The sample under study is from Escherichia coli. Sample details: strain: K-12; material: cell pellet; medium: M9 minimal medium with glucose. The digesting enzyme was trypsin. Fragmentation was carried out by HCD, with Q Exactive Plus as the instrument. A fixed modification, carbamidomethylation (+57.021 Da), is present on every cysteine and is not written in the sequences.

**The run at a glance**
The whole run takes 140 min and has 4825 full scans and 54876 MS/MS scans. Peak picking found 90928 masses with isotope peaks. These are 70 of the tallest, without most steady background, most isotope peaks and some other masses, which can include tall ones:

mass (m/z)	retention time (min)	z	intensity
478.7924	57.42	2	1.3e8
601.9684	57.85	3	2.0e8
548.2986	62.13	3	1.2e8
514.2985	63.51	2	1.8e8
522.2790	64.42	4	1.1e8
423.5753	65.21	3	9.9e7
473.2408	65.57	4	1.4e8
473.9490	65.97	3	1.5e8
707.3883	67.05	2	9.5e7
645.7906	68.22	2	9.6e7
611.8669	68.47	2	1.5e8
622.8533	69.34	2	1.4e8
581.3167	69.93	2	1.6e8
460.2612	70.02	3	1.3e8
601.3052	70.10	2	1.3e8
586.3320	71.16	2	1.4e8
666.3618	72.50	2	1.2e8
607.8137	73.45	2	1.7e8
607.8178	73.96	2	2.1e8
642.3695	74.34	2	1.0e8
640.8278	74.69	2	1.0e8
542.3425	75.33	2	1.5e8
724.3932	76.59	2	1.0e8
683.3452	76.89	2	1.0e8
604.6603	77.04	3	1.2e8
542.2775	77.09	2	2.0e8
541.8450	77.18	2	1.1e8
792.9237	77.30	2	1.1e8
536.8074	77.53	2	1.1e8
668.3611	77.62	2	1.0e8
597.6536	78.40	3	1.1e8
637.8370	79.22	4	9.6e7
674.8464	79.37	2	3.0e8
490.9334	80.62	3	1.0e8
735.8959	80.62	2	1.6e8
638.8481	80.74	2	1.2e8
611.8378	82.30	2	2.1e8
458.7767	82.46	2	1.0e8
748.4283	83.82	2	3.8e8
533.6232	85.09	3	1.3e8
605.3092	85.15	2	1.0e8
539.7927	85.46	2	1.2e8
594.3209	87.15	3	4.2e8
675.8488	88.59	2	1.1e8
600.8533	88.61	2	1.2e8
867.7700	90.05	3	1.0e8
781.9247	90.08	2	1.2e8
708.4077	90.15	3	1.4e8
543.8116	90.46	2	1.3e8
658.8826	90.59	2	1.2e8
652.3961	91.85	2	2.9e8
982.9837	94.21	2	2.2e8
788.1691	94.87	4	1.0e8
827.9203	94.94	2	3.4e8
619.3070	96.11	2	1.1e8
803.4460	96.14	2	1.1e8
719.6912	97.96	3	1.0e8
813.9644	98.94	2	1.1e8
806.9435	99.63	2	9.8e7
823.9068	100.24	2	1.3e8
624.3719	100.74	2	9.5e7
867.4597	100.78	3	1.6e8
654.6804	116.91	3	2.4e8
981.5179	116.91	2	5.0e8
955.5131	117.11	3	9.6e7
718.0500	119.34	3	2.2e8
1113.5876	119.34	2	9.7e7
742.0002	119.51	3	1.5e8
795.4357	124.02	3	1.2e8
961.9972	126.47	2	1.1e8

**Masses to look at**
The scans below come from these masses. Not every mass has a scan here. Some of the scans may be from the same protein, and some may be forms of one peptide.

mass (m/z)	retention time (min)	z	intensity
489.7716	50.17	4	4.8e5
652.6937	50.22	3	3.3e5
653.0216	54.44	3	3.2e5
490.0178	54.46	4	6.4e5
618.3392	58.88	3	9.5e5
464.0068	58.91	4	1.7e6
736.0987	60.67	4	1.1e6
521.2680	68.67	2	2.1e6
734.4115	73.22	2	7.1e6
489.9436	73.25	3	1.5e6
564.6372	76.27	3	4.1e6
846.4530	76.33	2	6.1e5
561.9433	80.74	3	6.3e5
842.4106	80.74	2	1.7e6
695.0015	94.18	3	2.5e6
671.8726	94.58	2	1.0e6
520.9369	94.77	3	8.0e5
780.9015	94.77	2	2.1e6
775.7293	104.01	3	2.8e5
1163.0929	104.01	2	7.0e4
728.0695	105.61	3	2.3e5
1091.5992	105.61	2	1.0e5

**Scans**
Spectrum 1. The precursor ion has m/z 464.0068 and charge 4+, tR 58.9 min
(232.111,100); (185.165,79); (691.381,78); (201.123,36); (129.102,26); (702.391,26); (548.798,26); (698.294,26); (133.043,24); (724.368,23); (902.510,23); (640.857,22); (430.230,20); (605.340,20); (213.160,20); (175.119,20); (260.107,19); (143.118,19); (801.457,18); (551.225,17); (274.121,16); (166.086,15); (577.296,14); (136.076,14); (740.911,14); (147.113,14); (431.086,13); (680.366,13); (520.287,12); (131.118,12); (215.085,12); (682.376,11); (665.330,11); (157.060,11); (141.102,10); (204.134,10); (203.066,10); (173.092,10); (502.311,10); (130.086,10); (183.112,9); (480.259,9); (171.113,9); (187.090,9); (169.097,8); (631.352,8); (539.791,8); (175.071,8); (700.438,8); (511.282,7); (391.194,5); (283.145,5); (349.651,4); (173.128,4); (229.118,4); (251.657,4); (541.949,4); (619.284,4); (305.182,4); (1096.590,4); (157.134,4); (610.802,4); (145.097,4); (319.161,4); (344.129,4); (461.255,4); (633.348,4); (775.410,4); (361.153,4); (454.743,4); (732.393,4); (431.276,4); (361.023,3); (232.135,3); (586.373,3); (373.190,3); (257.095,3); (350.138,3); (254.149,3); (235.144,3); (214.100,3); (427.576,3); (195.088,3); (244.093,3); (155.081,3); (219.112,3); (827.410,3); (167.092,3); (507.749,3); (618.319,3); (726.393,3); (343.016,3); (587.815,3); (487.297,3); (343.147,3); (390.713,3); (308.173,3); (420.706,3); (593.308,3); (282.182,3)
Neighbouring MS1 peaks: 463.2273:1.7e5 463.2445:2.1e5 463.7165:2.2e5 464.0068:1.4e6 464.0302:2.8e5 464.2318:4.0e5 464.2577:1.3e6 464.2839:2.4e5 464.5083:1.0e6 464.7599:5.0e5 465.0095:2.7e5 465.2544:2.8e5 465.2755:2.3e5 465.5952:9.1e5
Ions assigned:
- 175.12: y1
- 431.28: y3
- 502.31: y4
- 251.66: y4²⁺
- 631.35: y5
- 702.39: y6
- 801.46: y7
- 902.51: y8
- 520.29: y9²⁺
- 1096.59: y10
- 548.80: y10²⁺
- 605.34: y11²⁺
- 640.86: y12²⁺
- 427.58: y12³⁺
- 691.38: y13²⁺
- 461.26: y13³⁺
- 740.91: y14²⁺
- 213.16: b2
- 373.19: b3
- 511.28: y9-H2O²⁺
- 539.79: y10-H2O²⁺
- 682.38: y13-H2O²⁺
- 732.39: y14-NH3²⁺
- 185.17: a2
- 308.17: int(LGH)
- 343.15: int(CVT-H2O)
- 361.15: int(CVT)
- 133.04: Imm-C(cam)
Best match: VLCVTALGHTVAEAQKR
Estimated confidence: 0.99
From: Phosphoribosylamine--glycine ligase (purD, P15640)

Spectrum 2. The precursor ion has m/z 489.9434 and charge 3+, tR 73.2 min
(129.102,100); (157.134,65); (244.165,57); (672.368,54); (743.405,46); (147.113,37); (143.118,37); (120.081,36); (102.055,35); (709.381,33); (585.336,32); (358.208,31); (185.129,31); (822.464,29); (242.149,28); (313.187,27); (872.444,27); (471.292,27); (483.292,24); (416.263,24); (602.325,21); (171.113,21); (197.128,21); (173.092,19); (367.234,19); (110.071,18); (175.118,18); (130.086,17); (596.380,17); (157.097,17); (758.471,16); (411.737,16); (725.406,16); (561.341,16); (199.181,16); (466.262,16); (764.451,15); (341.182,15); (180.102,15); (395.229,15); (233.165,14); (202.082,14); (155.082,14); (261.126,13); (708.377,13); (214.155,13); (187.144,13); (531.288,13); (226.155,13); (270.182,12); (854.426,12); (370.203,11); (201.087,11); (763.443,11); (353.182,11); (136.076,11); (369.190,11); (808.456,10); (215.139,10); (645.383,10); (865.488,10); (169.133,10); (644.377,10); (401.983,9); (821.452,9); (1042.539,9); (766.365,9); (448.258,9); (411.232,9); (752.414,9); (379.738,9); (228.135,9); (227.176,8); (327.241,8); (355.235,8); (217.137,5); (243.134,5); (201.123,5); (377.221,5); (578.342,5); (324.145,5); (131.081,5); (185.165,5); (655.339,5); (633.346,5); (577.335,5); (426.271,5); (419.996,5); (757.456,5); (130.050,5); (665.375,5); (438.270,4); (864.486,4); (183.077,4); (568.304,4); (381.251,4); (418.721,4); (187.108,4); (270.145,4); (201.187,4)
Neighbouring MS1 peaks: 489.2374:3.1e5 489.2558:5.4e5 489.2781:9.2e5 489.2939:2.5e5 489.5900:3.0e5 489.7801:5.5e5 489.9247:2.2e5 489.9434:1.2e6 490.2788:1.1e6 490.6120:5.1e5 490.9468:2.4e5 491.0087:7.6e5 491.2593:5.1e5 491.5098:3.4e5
Ions assigned:
- 147.11: y1
- 244.17: y2
- 358.21: y3
- 471.29: y4
- 585.34: y5
- 672.37: y6
- 743.41: y7
- 872.44: y8
- 185.13: b2
- 313.19: b3
- 426.27: b4
- 483.29: b5
- 596.38: b6
- 129.10: y1-H2O
- 130.09: y1-NH3
- 226.16: y2-H2O
- 341.18: y3-NH3
- 568.30: y5-NH3
- 655.34: y6-NH3
- 633.35: y12-H2O²⁺
- 466.26: b5-NH3
- 157.13: a2
- 355.24: int(LQL)
- 102.06: Imm-E
Best match: ALQLGIEASNINPK
Estimated confidence: 0.99
From: Xaa-Pro dipeptidase (pepQ, Q8X8I1)

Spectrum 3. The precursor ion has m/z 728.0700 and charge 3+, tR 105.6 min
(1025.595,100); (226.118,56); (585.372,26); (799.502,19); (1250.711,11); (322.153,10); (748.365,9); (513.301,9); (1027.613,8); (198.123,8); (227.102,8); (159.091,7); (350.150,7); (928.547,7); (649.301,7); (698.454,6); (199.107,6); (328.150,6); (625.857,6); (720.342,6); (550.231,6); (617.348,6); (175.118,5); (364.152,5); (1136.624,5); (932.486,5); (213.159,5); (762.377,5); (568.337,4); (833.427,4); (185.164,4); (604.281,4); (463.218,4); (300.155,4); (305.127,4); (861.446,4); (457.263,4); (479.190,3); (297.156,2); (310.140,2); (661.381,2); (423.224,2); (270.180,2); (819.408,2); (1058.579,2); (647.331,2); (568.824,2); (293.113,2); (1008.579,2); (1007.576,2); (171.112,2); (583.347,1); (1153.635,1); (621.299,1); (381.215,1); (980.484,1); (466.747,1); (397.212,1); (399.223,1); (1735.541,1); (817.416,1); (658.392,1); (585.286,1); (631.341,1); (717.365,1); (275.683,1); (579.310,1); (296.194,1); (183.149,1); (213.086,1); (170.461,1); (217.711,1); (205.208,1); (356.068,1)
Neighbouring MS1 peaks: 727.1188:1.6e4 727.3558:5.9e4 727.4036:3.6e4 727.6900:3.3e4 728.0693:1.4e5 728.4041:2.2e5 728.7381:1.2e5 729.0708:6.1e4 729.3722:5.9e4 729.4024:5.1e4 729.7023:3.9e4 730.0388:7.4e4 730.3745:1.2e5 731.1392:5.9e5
Ions assigned:
- 175.12: y1
- 585.37: y5
- 698.45: y6
- 799.50: y7
- 928.55: y8
- 1025.60: y9
- 513.30: y9²⁺
- 1250.71: y11
- 625.86: y11²⁺
- 661.38: y12²⁺
- 350.15: b2
- 479.19: b3
- 550.23: b4
- 649.30: b5
- 748.37: b6
- 861.45: b7
- 932.49: b8
- 568.34: y5-NH3
- 1007.58: y9-H2O
- 1008.58: y9-NH3
- 1136.62: y10-NH3
- 568.82: y10-NH3²⁺
- 617.35: y11-NH3²⁺
- 322.15: a2
- 621.30: a5
- 171.11: int(AV)
- 185.16: int(VL-CO)
- 198.12: int(PQ-CO)
- 199.11: int(PE-CO)
- 213.16: int(VL)
- 226.12: int(PQ)
- 227.10: int(PE)
- 270.18: int(AVV)
- 293.11: int(YE)
- 297.16: int(APQ)
- 300.16: int(EAV)
- 310.14: int(PET-H2O)
- 328.15: int(PET)
- 364.15: int(YEA)
- 399.22: int(EAVV)
- 463.22: int(YEAV)
- 159.09: Imm-W
Best match: WYEAVVLAPQPETLPLTVR
Estimated confidence: 0.99
From: Hydroxycarboxylate dehydrogenase A (hcxA, P45579)

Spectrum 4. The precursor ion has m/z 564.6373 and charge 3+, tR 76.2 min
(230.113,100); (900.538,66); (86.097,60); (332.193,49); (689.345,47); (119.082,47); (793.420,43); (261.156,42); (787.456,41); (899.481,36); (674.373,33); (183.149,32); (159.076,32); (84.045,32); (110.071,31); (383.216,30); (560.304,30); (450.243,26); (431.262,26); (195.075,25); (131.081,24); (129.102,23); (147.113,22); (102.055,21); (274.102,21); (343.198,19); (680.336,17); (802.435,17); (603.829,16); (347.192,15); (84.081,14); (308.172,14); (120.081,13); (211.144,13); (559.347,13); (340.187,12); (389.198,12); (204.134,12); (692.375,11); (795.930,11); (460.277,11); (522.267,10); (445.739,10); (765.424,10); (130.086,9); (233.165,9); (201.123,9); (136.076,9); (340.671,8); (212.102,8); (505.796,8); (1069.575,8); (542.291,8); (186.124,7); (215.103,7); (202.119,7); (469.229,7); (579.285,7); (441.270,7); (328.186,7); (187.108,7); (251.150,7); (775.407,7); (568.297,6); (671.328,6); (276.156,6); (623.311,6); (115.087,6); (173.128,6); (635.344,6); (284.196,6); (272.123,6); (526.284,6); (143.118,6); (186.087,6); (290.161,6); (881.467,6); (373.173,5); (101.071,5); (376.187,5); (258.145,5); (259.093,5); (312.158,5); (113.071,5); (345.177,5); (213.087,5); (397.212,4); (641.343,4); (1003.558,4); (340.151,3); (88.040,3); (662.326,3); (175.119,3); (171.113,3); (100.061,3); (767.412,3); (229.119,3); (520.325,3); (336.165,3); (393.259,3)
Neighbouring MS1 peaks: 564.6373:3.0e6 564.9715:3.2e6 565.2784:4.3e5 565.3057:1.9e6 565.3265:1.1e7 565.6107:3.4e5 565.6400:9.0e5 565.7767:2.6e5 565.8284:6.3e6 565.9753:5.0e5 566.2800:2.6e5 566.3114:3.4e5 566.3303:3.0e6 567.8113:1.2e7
Ions assigned:
- 147.11: y1
- 204.13: y2
- 261.16: y3
- 131.08: y3²⁺
- 332.19: y4
- 431.26: y5
- 560.30: y6
- 689.35: y7
- 345.18: y7²⁺
- 802.44: y8
- 899.48: y9
- 450.24: y9²⁺
- 603.83: y12²⁺
- 767.41: y15²⁺
- 795.93: y16²⁺
- 159.08: b2
- 274.10: b3
- 373.17: b4
- 623.31: b6
- 312.16: b6²⁺
- 680.34: b7
- 340.67: b7²⁺
- 793.42: b8
- 397.21: b8²⁺
- 445.74: b9²⁺
- 1003.56: b10
- 129.10: y1-H2O
- 130.09: y1-NH3
- 186.12: y2-H2O
- 187.11: y2-NH3
- 542.29: y6-H2O
- 671.33: y7-H2O
- 881.47: y9-H2O
- 662.33: b7-H2O
- 775.41: b8-H2O
- 765.42: a8
- 143.12: int(GL-CO)
- 171.11: int(GL)
- 183.15: int(LP-CO)
- 186.09: int(AGG)
- 201.12: int(EV-CO)
- 211.14: int(LP)
- 215.10: int(DV)
- 229.12: int(EV)
- 251.15: int(IH)
- 259.09: int(EE)
- 272.12: int(GDV)
- 308.17: int(IHG)
- 328.19: int(DVI)
- 340.19: int(PLE)
- 469.23: int(PLEE)
- 568.30: int(PLEEV)
- 84.05: Imm-E-H2O
- 84.08: Imm-K-NH3
- 86.10: Imm-L/I
- 88.04: Imm-D
- 102.06: Imm-E
- 110.07: Imm-H
Best match: TGDVIHGLPLEEVAGGK
Estimated confidence: 0.99
From: Phosphoribosylamine--glycine ligase (purD, P15640)
Looks chimeric with: TQLIDVIAEK/2 at m/z 565.33, with b2 230.11, y2 276.16, b3 343.20, y3 347.19, y4 460.28, y5 559.35, y6 674.37, y7 787.46, y8 900.54

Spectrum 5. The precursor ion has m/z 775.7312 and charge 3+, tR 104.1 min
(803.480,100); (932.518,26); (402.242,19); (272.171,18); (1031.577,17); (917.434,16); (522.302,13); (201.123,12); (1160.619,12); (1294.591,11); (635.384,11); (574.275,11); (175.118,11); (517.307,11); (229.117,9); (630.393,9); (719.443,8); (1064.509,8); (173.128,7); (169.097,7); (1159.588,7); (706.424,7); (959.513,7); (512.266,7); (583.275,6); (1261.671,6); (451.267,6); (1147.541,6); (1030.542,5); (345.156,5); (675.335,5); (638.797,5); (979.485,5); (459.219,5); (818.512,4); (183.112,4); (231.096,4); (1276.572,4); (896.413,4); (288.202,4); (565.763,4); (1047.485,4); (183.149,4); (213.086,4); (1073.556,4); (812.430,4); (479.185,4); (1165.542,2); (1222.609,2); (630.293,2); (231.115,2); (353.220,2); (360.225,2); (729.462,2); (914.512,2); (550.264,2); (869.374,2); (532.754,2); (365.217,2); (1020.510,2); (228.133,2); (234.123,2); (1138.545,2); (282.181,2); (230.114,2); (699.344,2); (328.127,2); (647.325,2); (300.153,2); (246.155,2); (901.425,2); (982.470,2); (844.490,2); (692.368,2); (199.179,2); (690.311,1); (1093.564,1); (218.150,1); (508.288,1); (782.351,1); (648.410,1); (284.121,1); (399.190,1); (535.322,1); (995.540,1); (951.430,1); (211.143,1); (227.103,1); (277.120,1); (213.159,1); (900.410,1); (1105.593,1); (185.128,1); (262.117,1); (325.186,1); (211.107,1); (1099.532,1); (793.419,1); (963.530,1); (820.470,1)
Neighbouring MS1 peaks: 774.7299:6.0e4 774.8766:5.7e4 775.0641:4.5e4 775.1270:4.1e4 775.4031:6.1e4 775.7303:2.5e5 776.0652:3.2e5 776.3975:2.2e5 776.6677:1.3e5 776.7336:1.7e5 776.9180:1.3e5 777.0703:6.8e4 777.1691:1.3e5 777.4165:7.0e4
Ions assigned:
- 175.12: y1
- 288.20: y2
- 451.27: y3
- 522.30: y4
- 635.38: y5
- 706.42: y6
- 803.48: y7
- 402.24: y7²⁺
- 932.52: y8
- 1031.58: y9
- 1160.62: y10
- 1261.67: y11
- 211.14: b2
- 512.27: b5
- 675.34: b6
- 917.43: b8
- 1064.51: b9
- 1165.54: b10
- 1294.59: b11
- 914.51: y8-H2O
- 365.22: b4-H2O
- 900.41: b8-NH3
- 1047.49: b9-NH3
- 1147.54: b10-H2O
- 1276.57: b11-H2O
- 183.15: a2
- 169.10: int(PA)
- 185.13: int(AL)
- 201.12: int(EV-CO)
- 211.11: int(EV-H2O)
- 213.09: int(TE-H2O)
- 227.10: int(EP)
- 229.12: int(EV)
- 231.10: int(TE)
- 234.12: int(NF-CO)
- 262.12: int(NF)
- 282.18: int(PAL)
- 353.22: int(PALA)
- 690.31: int(PTAEYQ)
Best match: IPTAEYQNFTEVEPALAYLR
Estimated confidence: 0.99
From: Phosphoribosylamine--glycine ligase (purD, P15640)

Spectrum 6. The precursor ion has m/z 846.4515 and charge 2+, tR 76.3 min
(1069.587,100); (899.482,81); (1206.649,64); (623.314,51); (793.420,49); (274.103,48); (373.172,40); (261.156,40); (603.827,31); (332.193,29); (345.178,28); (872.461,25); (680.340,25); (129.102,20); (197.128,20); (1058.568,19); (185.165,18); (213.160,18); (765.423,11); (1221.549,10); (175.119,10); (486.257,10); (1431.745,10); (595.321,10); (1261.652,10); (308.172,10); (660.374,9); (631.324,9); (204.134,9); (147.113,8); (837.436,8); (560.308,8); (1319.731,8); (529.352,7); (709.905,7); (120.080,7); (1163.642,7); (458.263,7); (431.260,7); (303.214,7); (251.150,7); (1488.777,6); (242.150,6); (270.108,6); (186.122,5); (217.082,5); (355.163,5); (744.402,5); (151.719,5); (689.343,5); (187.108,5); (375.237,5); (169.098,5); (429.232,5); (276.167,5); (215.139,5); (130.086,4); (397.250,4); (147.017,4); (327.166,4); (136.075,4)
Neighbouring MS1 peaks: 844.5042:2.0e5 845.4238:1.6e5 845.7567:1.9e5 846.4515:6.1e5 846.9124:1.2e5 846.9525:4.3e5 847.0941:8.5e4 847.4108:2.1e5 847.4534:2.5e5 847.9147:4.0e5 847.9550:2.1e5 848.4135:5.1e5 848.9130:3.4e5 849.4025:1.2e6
Same neutral mass as scan 4, at another charge and at about the same time. Shared peaks include scan 4's y2, y3, y4, y5, y6, y7, y9 and y12²⁺.
Ions assigned:
- 147.11: y1
- 204.13: y2
- 261.16: y3
- 332.19: y4
- 431.26: y5
- 560.31: y6
- 689.34: y7
- 899.48: y9
- 1069.59: y11
- 1206.65: y12
- 603.83: y12²⁺
- 1319.73: y13
- 660.37: y13²⁺
- 709.91: y14²⁺
- 274.10: b3
- 373.17: b4
- 486.26: b5
- 623.31: b6
- 680.34: b7
- 793.42: b8
- 1261.65: b12
- 631.32: b12²⁺
- 1431.75: b14
- 1488.78: b15
- 129.10: y1-H2O
- 130.09: y1-NH3
- 186.12: y2-H2O
- 187.11: y2-NH3
- 595.32: y12-NH3²⁺
- 355.16: b4-H2O
- 872.46: b9-H2O
- 345.18: a4
- 458.26: a5
- 765.42: a8
- 837.44: p-H2O²⁺
- 185.17: int(VI-CO)
- 213.16: int(VI)
- 251.15: int(IH)
- 308.17: int(IHG)
Best match: TGDVIHGLPLEEVAGGK
Estimated confidence: 0.99
From: Phosphoribosylamine--glycine ligase (purD, P15640)

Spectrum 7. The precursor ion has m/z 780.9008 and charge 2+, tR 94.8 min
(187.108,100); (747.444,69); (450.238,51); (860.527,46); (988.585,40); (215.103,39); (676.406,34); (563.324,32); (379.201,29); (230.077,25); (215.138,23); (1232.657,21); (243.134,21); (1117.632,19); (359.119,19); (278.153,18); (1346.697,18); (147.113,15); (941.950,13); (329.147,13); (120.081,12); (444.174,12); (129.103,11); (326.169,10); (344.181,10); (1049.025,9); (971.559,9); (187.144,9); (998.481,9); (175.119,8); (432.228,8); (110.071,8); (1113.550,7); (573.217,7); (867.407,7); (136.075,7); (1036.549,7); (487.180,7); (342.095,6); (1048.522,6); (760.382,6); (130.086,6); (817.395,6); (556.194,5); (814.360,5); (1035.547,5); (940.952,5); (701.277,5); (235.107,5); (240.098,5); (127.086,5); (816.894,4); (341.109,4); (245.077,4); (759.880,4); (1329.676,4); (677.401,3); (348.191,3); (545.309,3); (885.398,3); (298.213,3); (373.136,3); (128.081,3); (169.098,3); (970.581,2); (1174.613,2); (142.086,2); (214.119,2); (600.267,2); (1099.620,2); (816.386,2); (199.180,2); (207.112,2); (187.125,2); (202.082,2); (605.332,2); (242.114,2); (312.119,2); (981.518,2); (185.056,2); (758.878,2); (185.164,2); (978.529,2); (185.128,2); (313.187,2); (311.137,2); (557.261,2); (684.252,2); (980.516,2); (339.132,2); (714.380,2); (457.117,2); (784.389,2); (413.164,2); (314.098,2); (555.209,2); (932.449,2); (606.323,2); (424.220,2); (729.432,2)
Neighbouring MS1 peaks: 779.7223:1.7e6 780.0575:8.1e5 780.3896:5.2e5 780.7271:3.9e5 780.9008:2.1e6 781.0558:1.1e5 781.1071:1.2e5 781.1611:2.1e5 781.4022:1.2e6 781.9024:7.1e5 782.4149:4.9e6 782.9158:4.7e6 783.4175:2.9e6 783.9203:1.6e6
Ions assigned:
- 147.11: y1
- 278.15: y2
- 379.20: y3
- 450.24: y4
- 563.32: y5
- 676.41: y6
- 747.44: y7
- 860.53: y8
- 988.59: y9
- 1117.63: y10
- 1232.66: y11
- 1346.70: y12
- 215.10: b2
- 329.15: b3
- 444.17: b4
- 573.22: b5
- 701.28: b6
- 814.36: b7
- 885.40: b8
- 998.48: b9
- 129.10: y1-H2O
- 130.09: y1-NH3
- 432.23: y4-H2O
- 545.31: y5-H2O
- 729.43: y7-H2O
- 970.58: y9-H2O
- 971.56: y9-NH3
- 1099.62: y10-H2O
- 1329.68: y12-NH3
- 714.38: y13-H2O²⁺
- 311.14: b3-H2O
- 312.12: b3-NH3
- 555.21: b5-H2O
- 556.19: b5-NH3
- 684.25: b6-NH3
- 187.11: a2
- 185.13: int(LA)
- 202.08: int(ND-CO)
- 214.12: int(VN)
- 230.08: int(ND)
- 245.08: int(DE)
- 298.21: int(LAL)
- 313.19: int(QLA)
- 341.11: int(NDE-H2O)
- 359.12: int(NDE)
- 373.14: int(DEQ)
- 487.18: int(NDEQ)
Best match: DVNDEQLALIATMK
Estimated confidence: 0.99
From: Xaa-Pro dipeptidase (pepQ, Q8X8I1)

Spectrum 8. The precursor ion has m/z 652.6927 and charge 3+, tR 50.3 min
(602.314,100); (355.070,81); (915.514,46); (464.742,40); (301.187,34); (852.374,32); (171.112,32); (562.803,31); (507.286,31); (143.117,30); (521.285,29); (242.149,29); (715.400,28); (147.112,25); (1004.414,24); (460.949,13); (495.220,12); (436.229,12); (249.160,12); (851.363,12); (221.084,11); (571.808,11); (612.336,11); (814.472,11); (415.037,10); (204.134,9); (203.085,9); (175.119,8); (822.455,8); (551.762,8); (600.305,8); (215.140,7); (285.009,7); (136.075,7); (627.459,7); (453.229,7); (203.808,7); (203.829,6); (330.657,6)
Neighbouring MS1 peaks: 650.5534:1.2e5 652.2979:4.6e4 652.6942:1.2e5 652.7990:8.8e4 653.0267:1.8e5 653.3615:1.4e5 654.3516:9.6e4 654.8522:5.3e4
Ions assigned:
- 147.11: y1
- 602.31: y5
- 715.40: y6
- 814.47: y7
- 915.51: y8
- 822.46: y15²⁺
- 171.11: b2
- 242.15: b3
- 521.29: b6
- 436.23: b9²⁺
- 464.74: b10²⁺
- 571.81: b12²⁺
- 562.80: b12-H2O²⁺
- 612.34: b13-H2O²⁺
- 143.12: a2
- 215.14: int(LT)
Best match: VAAAHAVHNGLTVLPQTEK
Estimated confidence: 0.99
From: Hydroxycarboxylate dehydrogenase A (hcxA, P45579)

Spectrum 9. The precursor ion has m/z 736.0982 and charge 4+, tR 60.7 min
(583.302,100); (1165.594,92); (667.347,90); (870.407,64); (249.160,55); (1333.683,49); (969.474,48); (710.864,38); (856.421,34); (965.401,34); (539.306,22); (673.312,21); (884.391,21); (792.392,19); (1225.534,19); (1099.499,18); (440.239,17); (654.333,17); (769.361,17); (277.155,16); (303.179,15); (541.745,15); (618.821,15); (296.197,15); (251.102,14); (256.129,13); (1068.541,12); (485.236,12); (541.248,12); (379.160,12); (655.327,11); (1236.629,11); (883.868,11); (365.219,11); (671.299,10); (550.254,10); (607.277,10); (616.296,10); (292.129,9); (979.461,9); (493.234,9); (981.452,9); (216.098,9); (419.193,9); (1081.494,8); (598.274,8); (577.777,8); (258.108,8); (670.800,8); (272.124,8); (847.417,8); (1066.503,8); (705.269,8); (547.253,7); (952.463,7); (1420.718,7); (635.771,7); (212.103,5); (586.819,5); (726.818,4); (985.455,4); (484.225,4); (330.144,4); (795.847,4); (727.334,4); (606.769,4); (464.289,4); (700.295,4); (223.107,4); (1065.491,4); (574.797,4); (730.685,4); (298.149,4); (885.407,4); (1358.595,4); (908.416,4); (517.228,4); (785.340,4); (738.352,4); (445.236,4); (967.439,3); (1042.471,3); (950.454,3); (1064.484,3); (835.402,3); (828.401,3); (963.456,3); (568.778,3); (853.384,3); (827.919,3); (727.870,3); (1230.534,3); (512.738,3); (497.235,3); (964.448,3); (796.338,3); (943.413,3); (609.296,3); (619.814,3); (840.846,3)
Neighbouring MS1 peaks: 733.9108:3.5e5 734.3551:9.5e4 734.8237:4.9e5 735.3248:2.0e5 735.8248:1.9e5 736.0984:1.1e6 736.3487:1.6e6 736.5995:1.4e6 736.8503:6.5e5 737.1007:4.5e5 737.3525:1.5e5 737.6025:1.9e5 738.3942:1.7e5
Ions assigned:
- 303.18: y2
- 440.24: y3
- 539.31: y4
- 654.33: y5
- 769.36: y6
- 870.41: y7
- 969.47: y8
- 485.24: y8²⁺
- 1068.54: y9
- 1165.59: y10
- 583.30: y10²⁺
- 1236.63: y11
- 618.82: y11²⁺
- 1333.68: y12
- 667.35: y12²⁺
- 445.24: y12³⁺
- 1420.72: y13
- 710.86: y13²⁺
- 792.39: y14²⁺
- 827.92: y15²⁺
- 856.42: y16²⁺
- 950.45: y18²⁺
- 272.12: b3
- 616.30: b6
- 673.31: b7
- 985.46: b10
- 493.23: b10²⁺
- 1042.47: b11
- 1099.50: b12
- 550.25: b12²⁺
- 1230.53: b13
- 1358.60: b15
- 853.38: b18²⁺
- 847.42: y16-H2O²⁺
- 497.24: b5-H2O
- 967.44: b10-H2O
- 484.23: b10-H2O²⁺
- 512.74: b11-H2O²⁺
- 1081.49: b12-H2O
- 541.25: b12-H2O²⁺
- 541.75: b12-NH3²⁺
- 606.77: b13-H2O²⁺
- 635.77: b14-NH3²⁺
- 670.80: b15-H2O²⁺
- 671.30: b15-NH3²⁺
- 795.85: b17-H2O²⁺
- 796.34: b17-NH3²⁺
- 212.10: int(PN)
- 216.10: int(NT)
- 223.11: int(YS-CO)
- 251.10: int(YS)
- 256.13: int(TGP)
- 292.13: int(GAY)
- 296.20: int(PVV)
- 365.22: int(PAPV)
- 379.16: int(GAYS)
- 419.19: int(AYSP)
- 464.29: int(PAPVV)
Best match: VGDKDTGPNTGGMGAYSPAPVVTDDVHQR
Estimated confidence: 0.99
From: Phosphoribosylamine--glycine ligase (purD, P15640)

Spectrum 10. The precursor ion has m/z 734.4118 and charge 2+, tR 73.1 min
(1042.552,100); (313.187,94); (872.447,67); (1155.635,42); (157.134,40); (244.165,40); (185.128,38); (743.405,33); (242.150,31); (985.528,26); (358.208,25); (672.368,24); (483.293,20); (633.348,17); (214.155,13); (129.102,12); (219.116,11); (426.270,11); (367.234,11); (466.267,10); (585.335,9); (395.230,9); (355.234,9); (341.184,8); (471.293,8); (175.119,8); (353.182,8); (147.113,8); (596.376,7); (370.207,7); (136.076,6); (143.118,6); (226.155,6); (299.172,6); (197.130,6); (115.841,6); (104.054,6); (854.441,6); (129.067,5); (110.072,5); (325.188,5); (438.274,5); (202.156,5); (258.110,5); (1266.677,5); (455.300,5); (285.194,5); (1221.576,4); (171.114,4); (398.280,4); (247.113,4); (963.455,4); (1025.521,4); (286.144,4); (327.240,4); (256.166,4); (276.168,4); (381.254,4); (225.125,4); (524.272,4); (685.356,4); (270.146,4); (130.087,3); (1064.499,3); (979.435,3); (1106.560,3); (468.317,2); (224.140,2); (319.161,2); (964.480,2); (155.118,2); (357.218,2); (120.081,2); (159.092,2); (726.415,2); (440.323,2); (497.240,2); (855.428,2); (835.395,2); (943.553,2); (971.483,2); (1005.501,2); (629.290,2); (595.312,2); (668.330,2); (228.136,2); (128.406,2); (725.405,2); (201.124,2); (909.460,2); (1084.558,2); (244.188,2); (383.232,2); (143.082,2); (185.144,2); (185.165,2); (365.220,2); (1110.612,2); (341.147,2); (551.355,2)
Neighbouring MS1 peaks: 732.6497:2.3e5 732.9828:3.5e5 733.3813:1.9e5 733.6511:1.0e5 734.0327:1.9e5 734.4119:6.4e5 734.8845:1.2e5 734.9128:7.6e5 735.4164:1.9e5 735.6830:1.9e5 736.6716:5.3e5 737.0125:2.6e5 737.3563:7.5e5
The same neutral mass as scan 2, at another charge and at about the same time. The peaks in common include that scan's y1, y2, y3, y4, y5, y6, y7 and y8.
Ions assigned:
- 147.11: y1
- 244.17: y2
- 358.21: y3
- 471.29: y4
- 585.34: y5
- 672.37: y6
- 743.41: y7
- 872.45: y8
- 985.53: y9
- 1042.55: y10
- 1155.64: y11
- 185.13: b2
- 313.19: b3
- 426.27: b4
- 483.29: b5
- 596.38: b6
- 1110.61: b11
- 129.10: y1-H2O
- 130.09: y1-NH3
- 226.16: y2-H2O
- 341.18: y3-NH3
- 854.44: y8-H2O
- 855.43: y8-NH3
- 1025.52: y10-NH3
- 1266.68: y12-NH3
- 633.35: y12-H2O²⁺
- 466.27: b5-NH3
- 157.13: a2
- 285.19: a3
- 455.30: a5
- 143.12: int(LG-CO)
- 171.11: int(LG)
- 214.16: int(LQ-CO)
- 228.14: int(NI)
- 242.15: int(LQ)
- 299.17: int(QLG)
- 325.19: int(INP)
- 355.23: int(LQL)
Best match: ALQLGIEASNINPK
Estimated confidence: 0.99
From: Xaa-Pro dipeptidase (pepQ, Q8X8I1)

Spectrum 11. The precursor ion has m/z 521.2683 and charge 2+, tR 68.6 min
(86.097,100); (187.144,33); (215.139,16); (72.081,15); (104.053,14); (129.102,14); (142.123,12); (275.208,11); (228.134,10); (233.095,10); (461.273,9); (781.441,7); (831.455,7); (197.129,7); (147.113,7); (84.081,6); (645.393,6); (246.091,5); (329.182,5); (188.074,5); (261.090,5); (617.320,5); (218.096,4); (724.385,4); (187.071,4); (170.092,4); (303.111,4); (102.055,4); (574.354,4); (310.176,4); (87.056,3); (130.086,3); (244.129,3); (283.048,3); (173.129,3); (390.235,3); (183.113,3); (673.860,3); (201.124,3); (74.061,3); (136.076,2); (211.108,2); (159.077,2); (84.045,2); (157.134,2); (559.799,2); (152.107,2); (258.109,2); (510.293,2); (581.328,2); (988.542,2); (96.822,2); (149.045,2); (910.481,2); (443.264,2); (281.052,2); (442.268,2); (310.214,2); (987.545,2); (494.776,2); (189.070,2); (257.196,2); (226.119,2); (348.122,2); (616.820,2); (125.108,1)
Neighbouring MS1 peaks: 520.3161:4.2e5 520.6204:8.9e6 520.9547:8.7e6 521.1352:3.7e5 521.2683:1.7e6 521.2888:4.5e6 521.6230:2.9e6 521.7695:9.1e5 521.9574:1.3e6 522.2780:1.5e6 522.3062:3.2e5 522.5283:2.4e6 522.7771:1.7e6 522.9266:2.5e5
Ions assigned:
- 147.11: y1
- 310.18: y2
- 510.29: y4
- 581.33: y5
- 781.44: y7
- 910.48: y8
- 261.09: b2
- 348.12: b3
- 129.10: y1-H2O
- 130.09: y1-NH3
- 233.10: a2
- 84.05: Imm-E-H2O
- 84.08: Imm-K-NH3
- 86.10: Imm-L/I
- 102.06: Imm-E
- 104.05: Imm-M
- 136.08: Imm-Y
Best match: MESLASLYK
Estimated confidence: 0.99
From: Xaa-Pro dipeptidase (pepQ, Q8X8I1)
Looks chimeric with: ITLNMGVGEAIADKK/3 at m/z 520.62, with b2 215.14, y2 275.21, y3 390.24, b4 442.27, y4 461.27, y5 574.35, y6 645.39, y8 831.46, y10 987.55

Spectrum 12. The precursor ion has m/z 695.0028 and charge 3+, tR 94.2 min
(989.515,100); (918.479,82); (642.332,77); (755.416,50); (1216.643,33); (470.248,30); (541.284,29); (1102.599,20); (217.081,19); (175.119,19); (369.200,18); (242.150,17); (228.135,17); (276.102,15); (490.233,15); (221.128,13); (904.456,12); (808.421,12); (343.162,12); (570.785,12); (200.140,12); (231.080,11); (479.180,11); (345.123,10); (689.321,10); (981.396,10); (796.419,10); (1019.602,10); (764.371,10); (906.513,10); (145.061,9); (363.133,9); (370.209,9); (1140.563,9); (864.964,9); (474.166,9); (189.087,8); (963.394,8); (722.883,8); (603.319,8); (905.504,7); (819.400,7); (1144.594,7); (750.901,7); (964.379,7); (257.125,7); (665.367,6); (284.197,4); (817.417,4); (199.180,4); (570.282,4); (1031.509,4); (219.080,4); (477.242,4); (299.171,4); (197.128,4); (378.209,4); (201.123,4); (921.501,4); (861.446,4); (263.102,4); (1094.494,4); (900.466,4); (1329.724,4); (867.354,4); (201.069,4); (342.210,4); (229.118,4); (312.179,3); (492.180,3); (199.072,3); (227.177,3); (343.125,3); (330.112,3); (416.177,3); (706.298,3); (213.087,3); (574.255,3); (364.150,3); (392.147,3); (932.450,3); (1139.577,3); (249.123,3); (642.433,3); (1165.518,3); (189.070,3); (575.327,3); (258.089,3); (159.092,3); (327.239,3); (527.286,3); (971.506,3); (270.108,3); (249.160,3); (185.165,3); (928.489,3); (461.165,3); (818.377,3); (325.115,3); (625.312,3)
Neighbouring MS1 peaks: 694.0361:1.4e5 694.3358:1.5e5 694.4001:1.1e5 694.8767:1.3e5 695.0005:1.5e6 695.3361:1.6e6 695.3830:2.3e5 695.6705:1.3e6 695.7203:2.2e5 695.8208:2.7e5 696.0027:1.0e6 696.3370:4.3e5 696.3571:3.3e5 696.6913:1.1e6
Ions assigned:
- 175.12: y1
- 312.18: y2
- 369.20: y3
- 470.25: y4
- 541.28: y5
- 642.33: y6
- 755.42: y7
- 378.21: y7²⁺
- 918.48: y8
- 989.52: y9
- 1102.60: y10
- 1216.64: y11
- 1329.72: y12
- 665.37: y12²⁺
- 722.88: y13²⁺
- 796.42: y14²⁺
- 904.46: y16²⁺
- 145.06: b2
- 276.10: b3
- 363.13: b4
- 492.18: b5
- 867.35: b8
- 981.40: b9
- 1165.52: b11
- 625.31: y6-NH3
- 900.47: y8-H2O
- 971.51: y9-H2O
- 258.09: b3-H2O
- 345.12: b4-H2O
- 474.17: b5-H2O
- 963.39: b9-H2O
- 964.38: b9-NH3
- 689.32: p-NH3³⁺
- 189.07: int(GM)
- 189.09: int(SE-CO)
- 199.07: int(SE-H2O)
- 200.14: int(IN-CO)
- 201.07: int(MS-H2O)
- 201.12: int(DI-CO)
- 217.08: int(SE)
- 219.08: int(MS)
- 228.14: int(IN)
- 229.12: int(DI)
- 263.10: int(FD)
- 299.17: int(NIA)
- 343.16: int(DIN)
- 364.15: int(SEF)
- 392.15: int(EFD)
- 479.18: int(SEFD)
- 490.23: int(FDIN)
Best match: SGMSEFDINIAYLTATGHR
Estimated confidence: 0.99
From: Xaa-Pro dipeptidase (pepQ, Q8X8I1)
Looks chimeric with: GALLLDISGVIVDKPDSSQR/3 at m/z 695.05, with b3 242.15, y4 477.24, y7 817.42, y9 1031.51, y10 1144.59

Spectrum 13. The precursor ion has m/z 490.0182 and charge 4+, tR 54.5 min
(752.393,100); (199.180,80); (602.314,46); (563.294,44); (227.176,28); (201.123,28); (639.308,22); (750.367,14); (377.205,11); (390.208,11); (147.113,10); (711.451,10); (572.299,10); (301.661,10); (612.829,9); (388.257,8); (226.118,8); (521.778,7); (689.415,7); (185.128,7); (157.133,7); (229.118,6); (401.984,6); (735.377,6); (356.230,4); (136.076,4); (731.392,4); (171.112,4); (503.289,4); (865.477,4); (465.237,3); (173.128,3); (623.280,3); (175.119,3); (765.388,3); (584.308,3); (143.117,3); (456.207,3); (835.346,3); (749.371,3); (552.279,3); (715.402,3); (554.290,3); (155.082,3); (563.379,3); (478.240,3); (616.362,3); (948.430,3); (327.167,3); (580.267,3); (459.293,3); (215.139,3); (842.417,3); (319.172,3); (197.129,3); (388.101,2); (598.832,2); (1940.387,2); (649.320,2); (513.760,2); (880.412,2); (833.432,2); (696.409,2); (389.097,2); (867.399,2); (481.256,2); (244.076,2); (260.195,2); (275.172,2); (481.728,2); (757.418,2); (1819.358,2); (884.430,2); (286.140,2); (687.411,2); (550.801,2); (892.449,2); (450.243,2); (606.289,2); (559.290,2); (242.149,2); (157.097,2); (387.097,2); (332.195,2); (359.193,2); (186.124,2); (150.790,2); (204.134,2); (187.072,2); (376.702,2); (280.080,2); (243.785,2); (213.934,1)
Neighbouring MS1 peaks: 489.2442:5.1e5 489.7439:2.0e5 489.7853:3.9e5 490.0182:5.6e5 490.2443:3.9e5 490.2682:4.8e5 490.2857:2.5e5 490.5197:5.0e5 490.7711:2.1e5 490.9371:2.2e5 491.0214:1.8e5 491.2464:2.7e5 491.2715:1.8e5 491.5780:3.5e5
Compared with scan 8, the neutral mass is about 0.99 Da heavier. The peaks in common include that scan's b2, b3, y1, y5 and y6. Moved by the same mass, divided by the ion's charge: that scan's b10²⁺ to 465.24, b12²⁺ to 572.30.
Ions assigned:
- 147.11: y1
- 377.21: y3
- 602.31: y5
- 301.66: y5²⁺
- 715.40: y6
- 171.11: b2
- 242.15: b3
- 450.24: b5
- 757.42: b8
- 465.24: b10²⁺
- 521.78: b11²⁺
- 572.30: b12²⁺
- 359.19: y3-H2O
- 584.31: y5-H2O
- 563.29: b12-H2O²⁺
- 612.83: b13-H2O²⁺
- 143.12: a2
- 286.14: int(N(deam)GL)
- 327.17: int(PQT)
- 456.21: int(PQTE)
Best match: VAAAHAVHN(deam)GLTVLPQTEK
Estimated confidence: 0.95
From: Hydroxycarboxylate dehydrogenase A (hcxA, P45579)

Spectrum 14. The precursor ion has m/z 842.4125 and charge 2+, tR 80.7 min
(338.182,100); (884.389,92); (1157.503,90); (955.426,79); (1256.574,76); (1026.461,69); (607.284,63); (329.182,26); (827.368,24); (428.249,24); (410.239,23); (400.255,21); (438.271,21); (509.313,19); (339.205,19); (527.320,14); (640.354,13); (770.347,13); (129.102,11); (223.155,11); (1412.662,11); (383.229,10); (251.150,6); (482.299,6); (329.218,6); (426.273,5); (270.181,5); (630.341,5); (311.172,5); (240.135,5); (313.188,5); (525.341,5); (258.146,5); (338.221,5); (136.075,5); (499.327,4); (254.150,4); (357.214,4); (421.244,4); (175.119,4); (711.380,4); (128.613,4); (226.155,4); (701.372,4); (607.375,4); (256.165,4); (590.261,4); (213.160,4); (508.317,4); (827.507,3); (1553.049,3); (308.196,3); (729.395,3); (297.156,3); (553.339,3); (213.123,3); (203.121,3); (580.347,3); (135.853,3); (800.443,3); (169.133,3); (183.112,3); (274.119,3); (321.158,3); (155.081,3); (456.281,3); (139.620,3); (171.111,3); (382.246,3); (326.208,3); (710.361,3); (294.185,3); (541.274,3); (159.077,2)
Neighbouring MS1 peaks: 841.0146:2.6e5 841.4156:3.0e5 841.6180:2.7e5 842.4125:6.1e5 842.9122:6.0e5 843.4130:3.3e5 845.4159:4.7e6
Ions assigned:
- 175.12: y1
- 338.18: y2
- 607.28: y5
- 770.35: y6
- 827.37: y7
- 884.39: y8
- 955.43: y9
- 1026.46: y10
- 1157.50: y11
- 1256.57: y12
- 1412.66: y14
- 159.08: b2
- 329.18: b4
- 428.25: b5
- 527.32: b6
- 729.40: b8
- 321.16: y2-NH3
- 590.26: y5-NH3
- 254.15: b3-H2O
- 311.17: b4-H2O
- 410.24: b5-H2O
- 509.31: b6-H2O
- 640.35: b7-H2O
- 711.38: b8-H2O
- 400.26: a5
- 499.33: a6
- 155.08: int(PG)
- 171.11: int(LG)
- 240.14: int(SLG-H2O)
- 256.17: int(GVV)
- 258.15: int(SLG)
- 270.18: int(LGV)
- 357.21: int(SLGV)
- 136.08: Imm-Y
Best match: ASLGVVMAAGGYPGDYR
Estimated confidence: 0.99
From: Phosphoribosylamine--glycine ligase (purD, P15640)

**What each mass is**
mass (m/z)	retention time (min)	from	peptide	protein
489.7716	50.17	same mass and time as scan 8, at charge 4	VAAAHAVHNGLTVLPQTEK	hcxA
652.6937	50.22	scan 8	VAAAHAVHNGLTVLPQTEK	hcxA
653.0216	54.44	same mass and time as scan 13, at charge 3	VAAAHAVHN(deam)GLTVLPQTEK	hcxA
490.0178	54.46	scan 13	VAAAHAVHN(deam)GLTVLPQTEK	hcxA
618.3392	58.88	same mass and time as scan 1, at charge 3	VLCVTALGHTVAEAQKR	purD
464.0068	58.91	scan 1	VLCVTALGHTVAEAQKR	purD
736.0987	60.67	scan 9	VGDKDTGPNTGGMGAYSPAPVVTDDVHQR	purD
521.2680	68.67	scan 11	MESLASLYK	pepQ
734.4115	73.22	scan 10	ALQLGIEASNINPK	pepQ
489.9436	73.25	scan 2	ALQLGIEASNINPK	pepQ
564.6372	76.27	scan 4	TGDVIHGLPLEEVAGGK	purD
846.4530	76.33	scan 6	TGDVIHGLPLEEVAGGK	purD
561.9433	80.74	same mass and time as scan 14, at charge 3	ASLGVVMAAGGYPGDYR	purD
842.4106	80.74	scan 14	ASLGVVMAAGGYPGDYR	purD
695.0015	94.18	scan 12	SGMSEFDINIAYLTATGHR	pepQ
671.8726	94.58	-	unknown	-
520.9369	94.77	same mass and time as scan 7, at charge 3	DVNDEQLALIATMK	pepQ
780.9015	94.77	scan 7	DVNDEQLALIATMK	pepQ
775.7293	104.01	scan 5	IPTAEYQNFTEVEPALAYLR	purD
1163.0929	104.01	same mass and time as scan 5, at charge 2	IPTAEYQNFTEVEPALAYLR	purD
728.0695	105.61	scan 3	WYEAVVLAPQPETLPLTVR	hcxA
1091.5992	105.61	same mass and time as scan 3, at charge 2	WYEAVVLAPQPETLPLTVR	hcxA

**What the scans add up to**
- Scans 1, 4, 5, 6, 9 and 14: 5 peptides of Phosphoribosylamine--glycine ligase (purD, P15640). These scans cover residues 117-136, 218-246, 330-363 and 384-400 of its 429 residues.
- Scans 2, 7, 10, 11 and 12: 4 peptides of Xaa-Pro dipeptidase (pepQ, Q8X8I1). These scans cover residues 1-9, 136-149, 190-208 and 276-289 of its 443 residues.
- Scans 3, 8 and 13: 2 peptides of Hydroxycarboxylate dehydrogenase A (hcxA, P45579). These scans cover residues 178-196 and 253-271 of its 362 residues.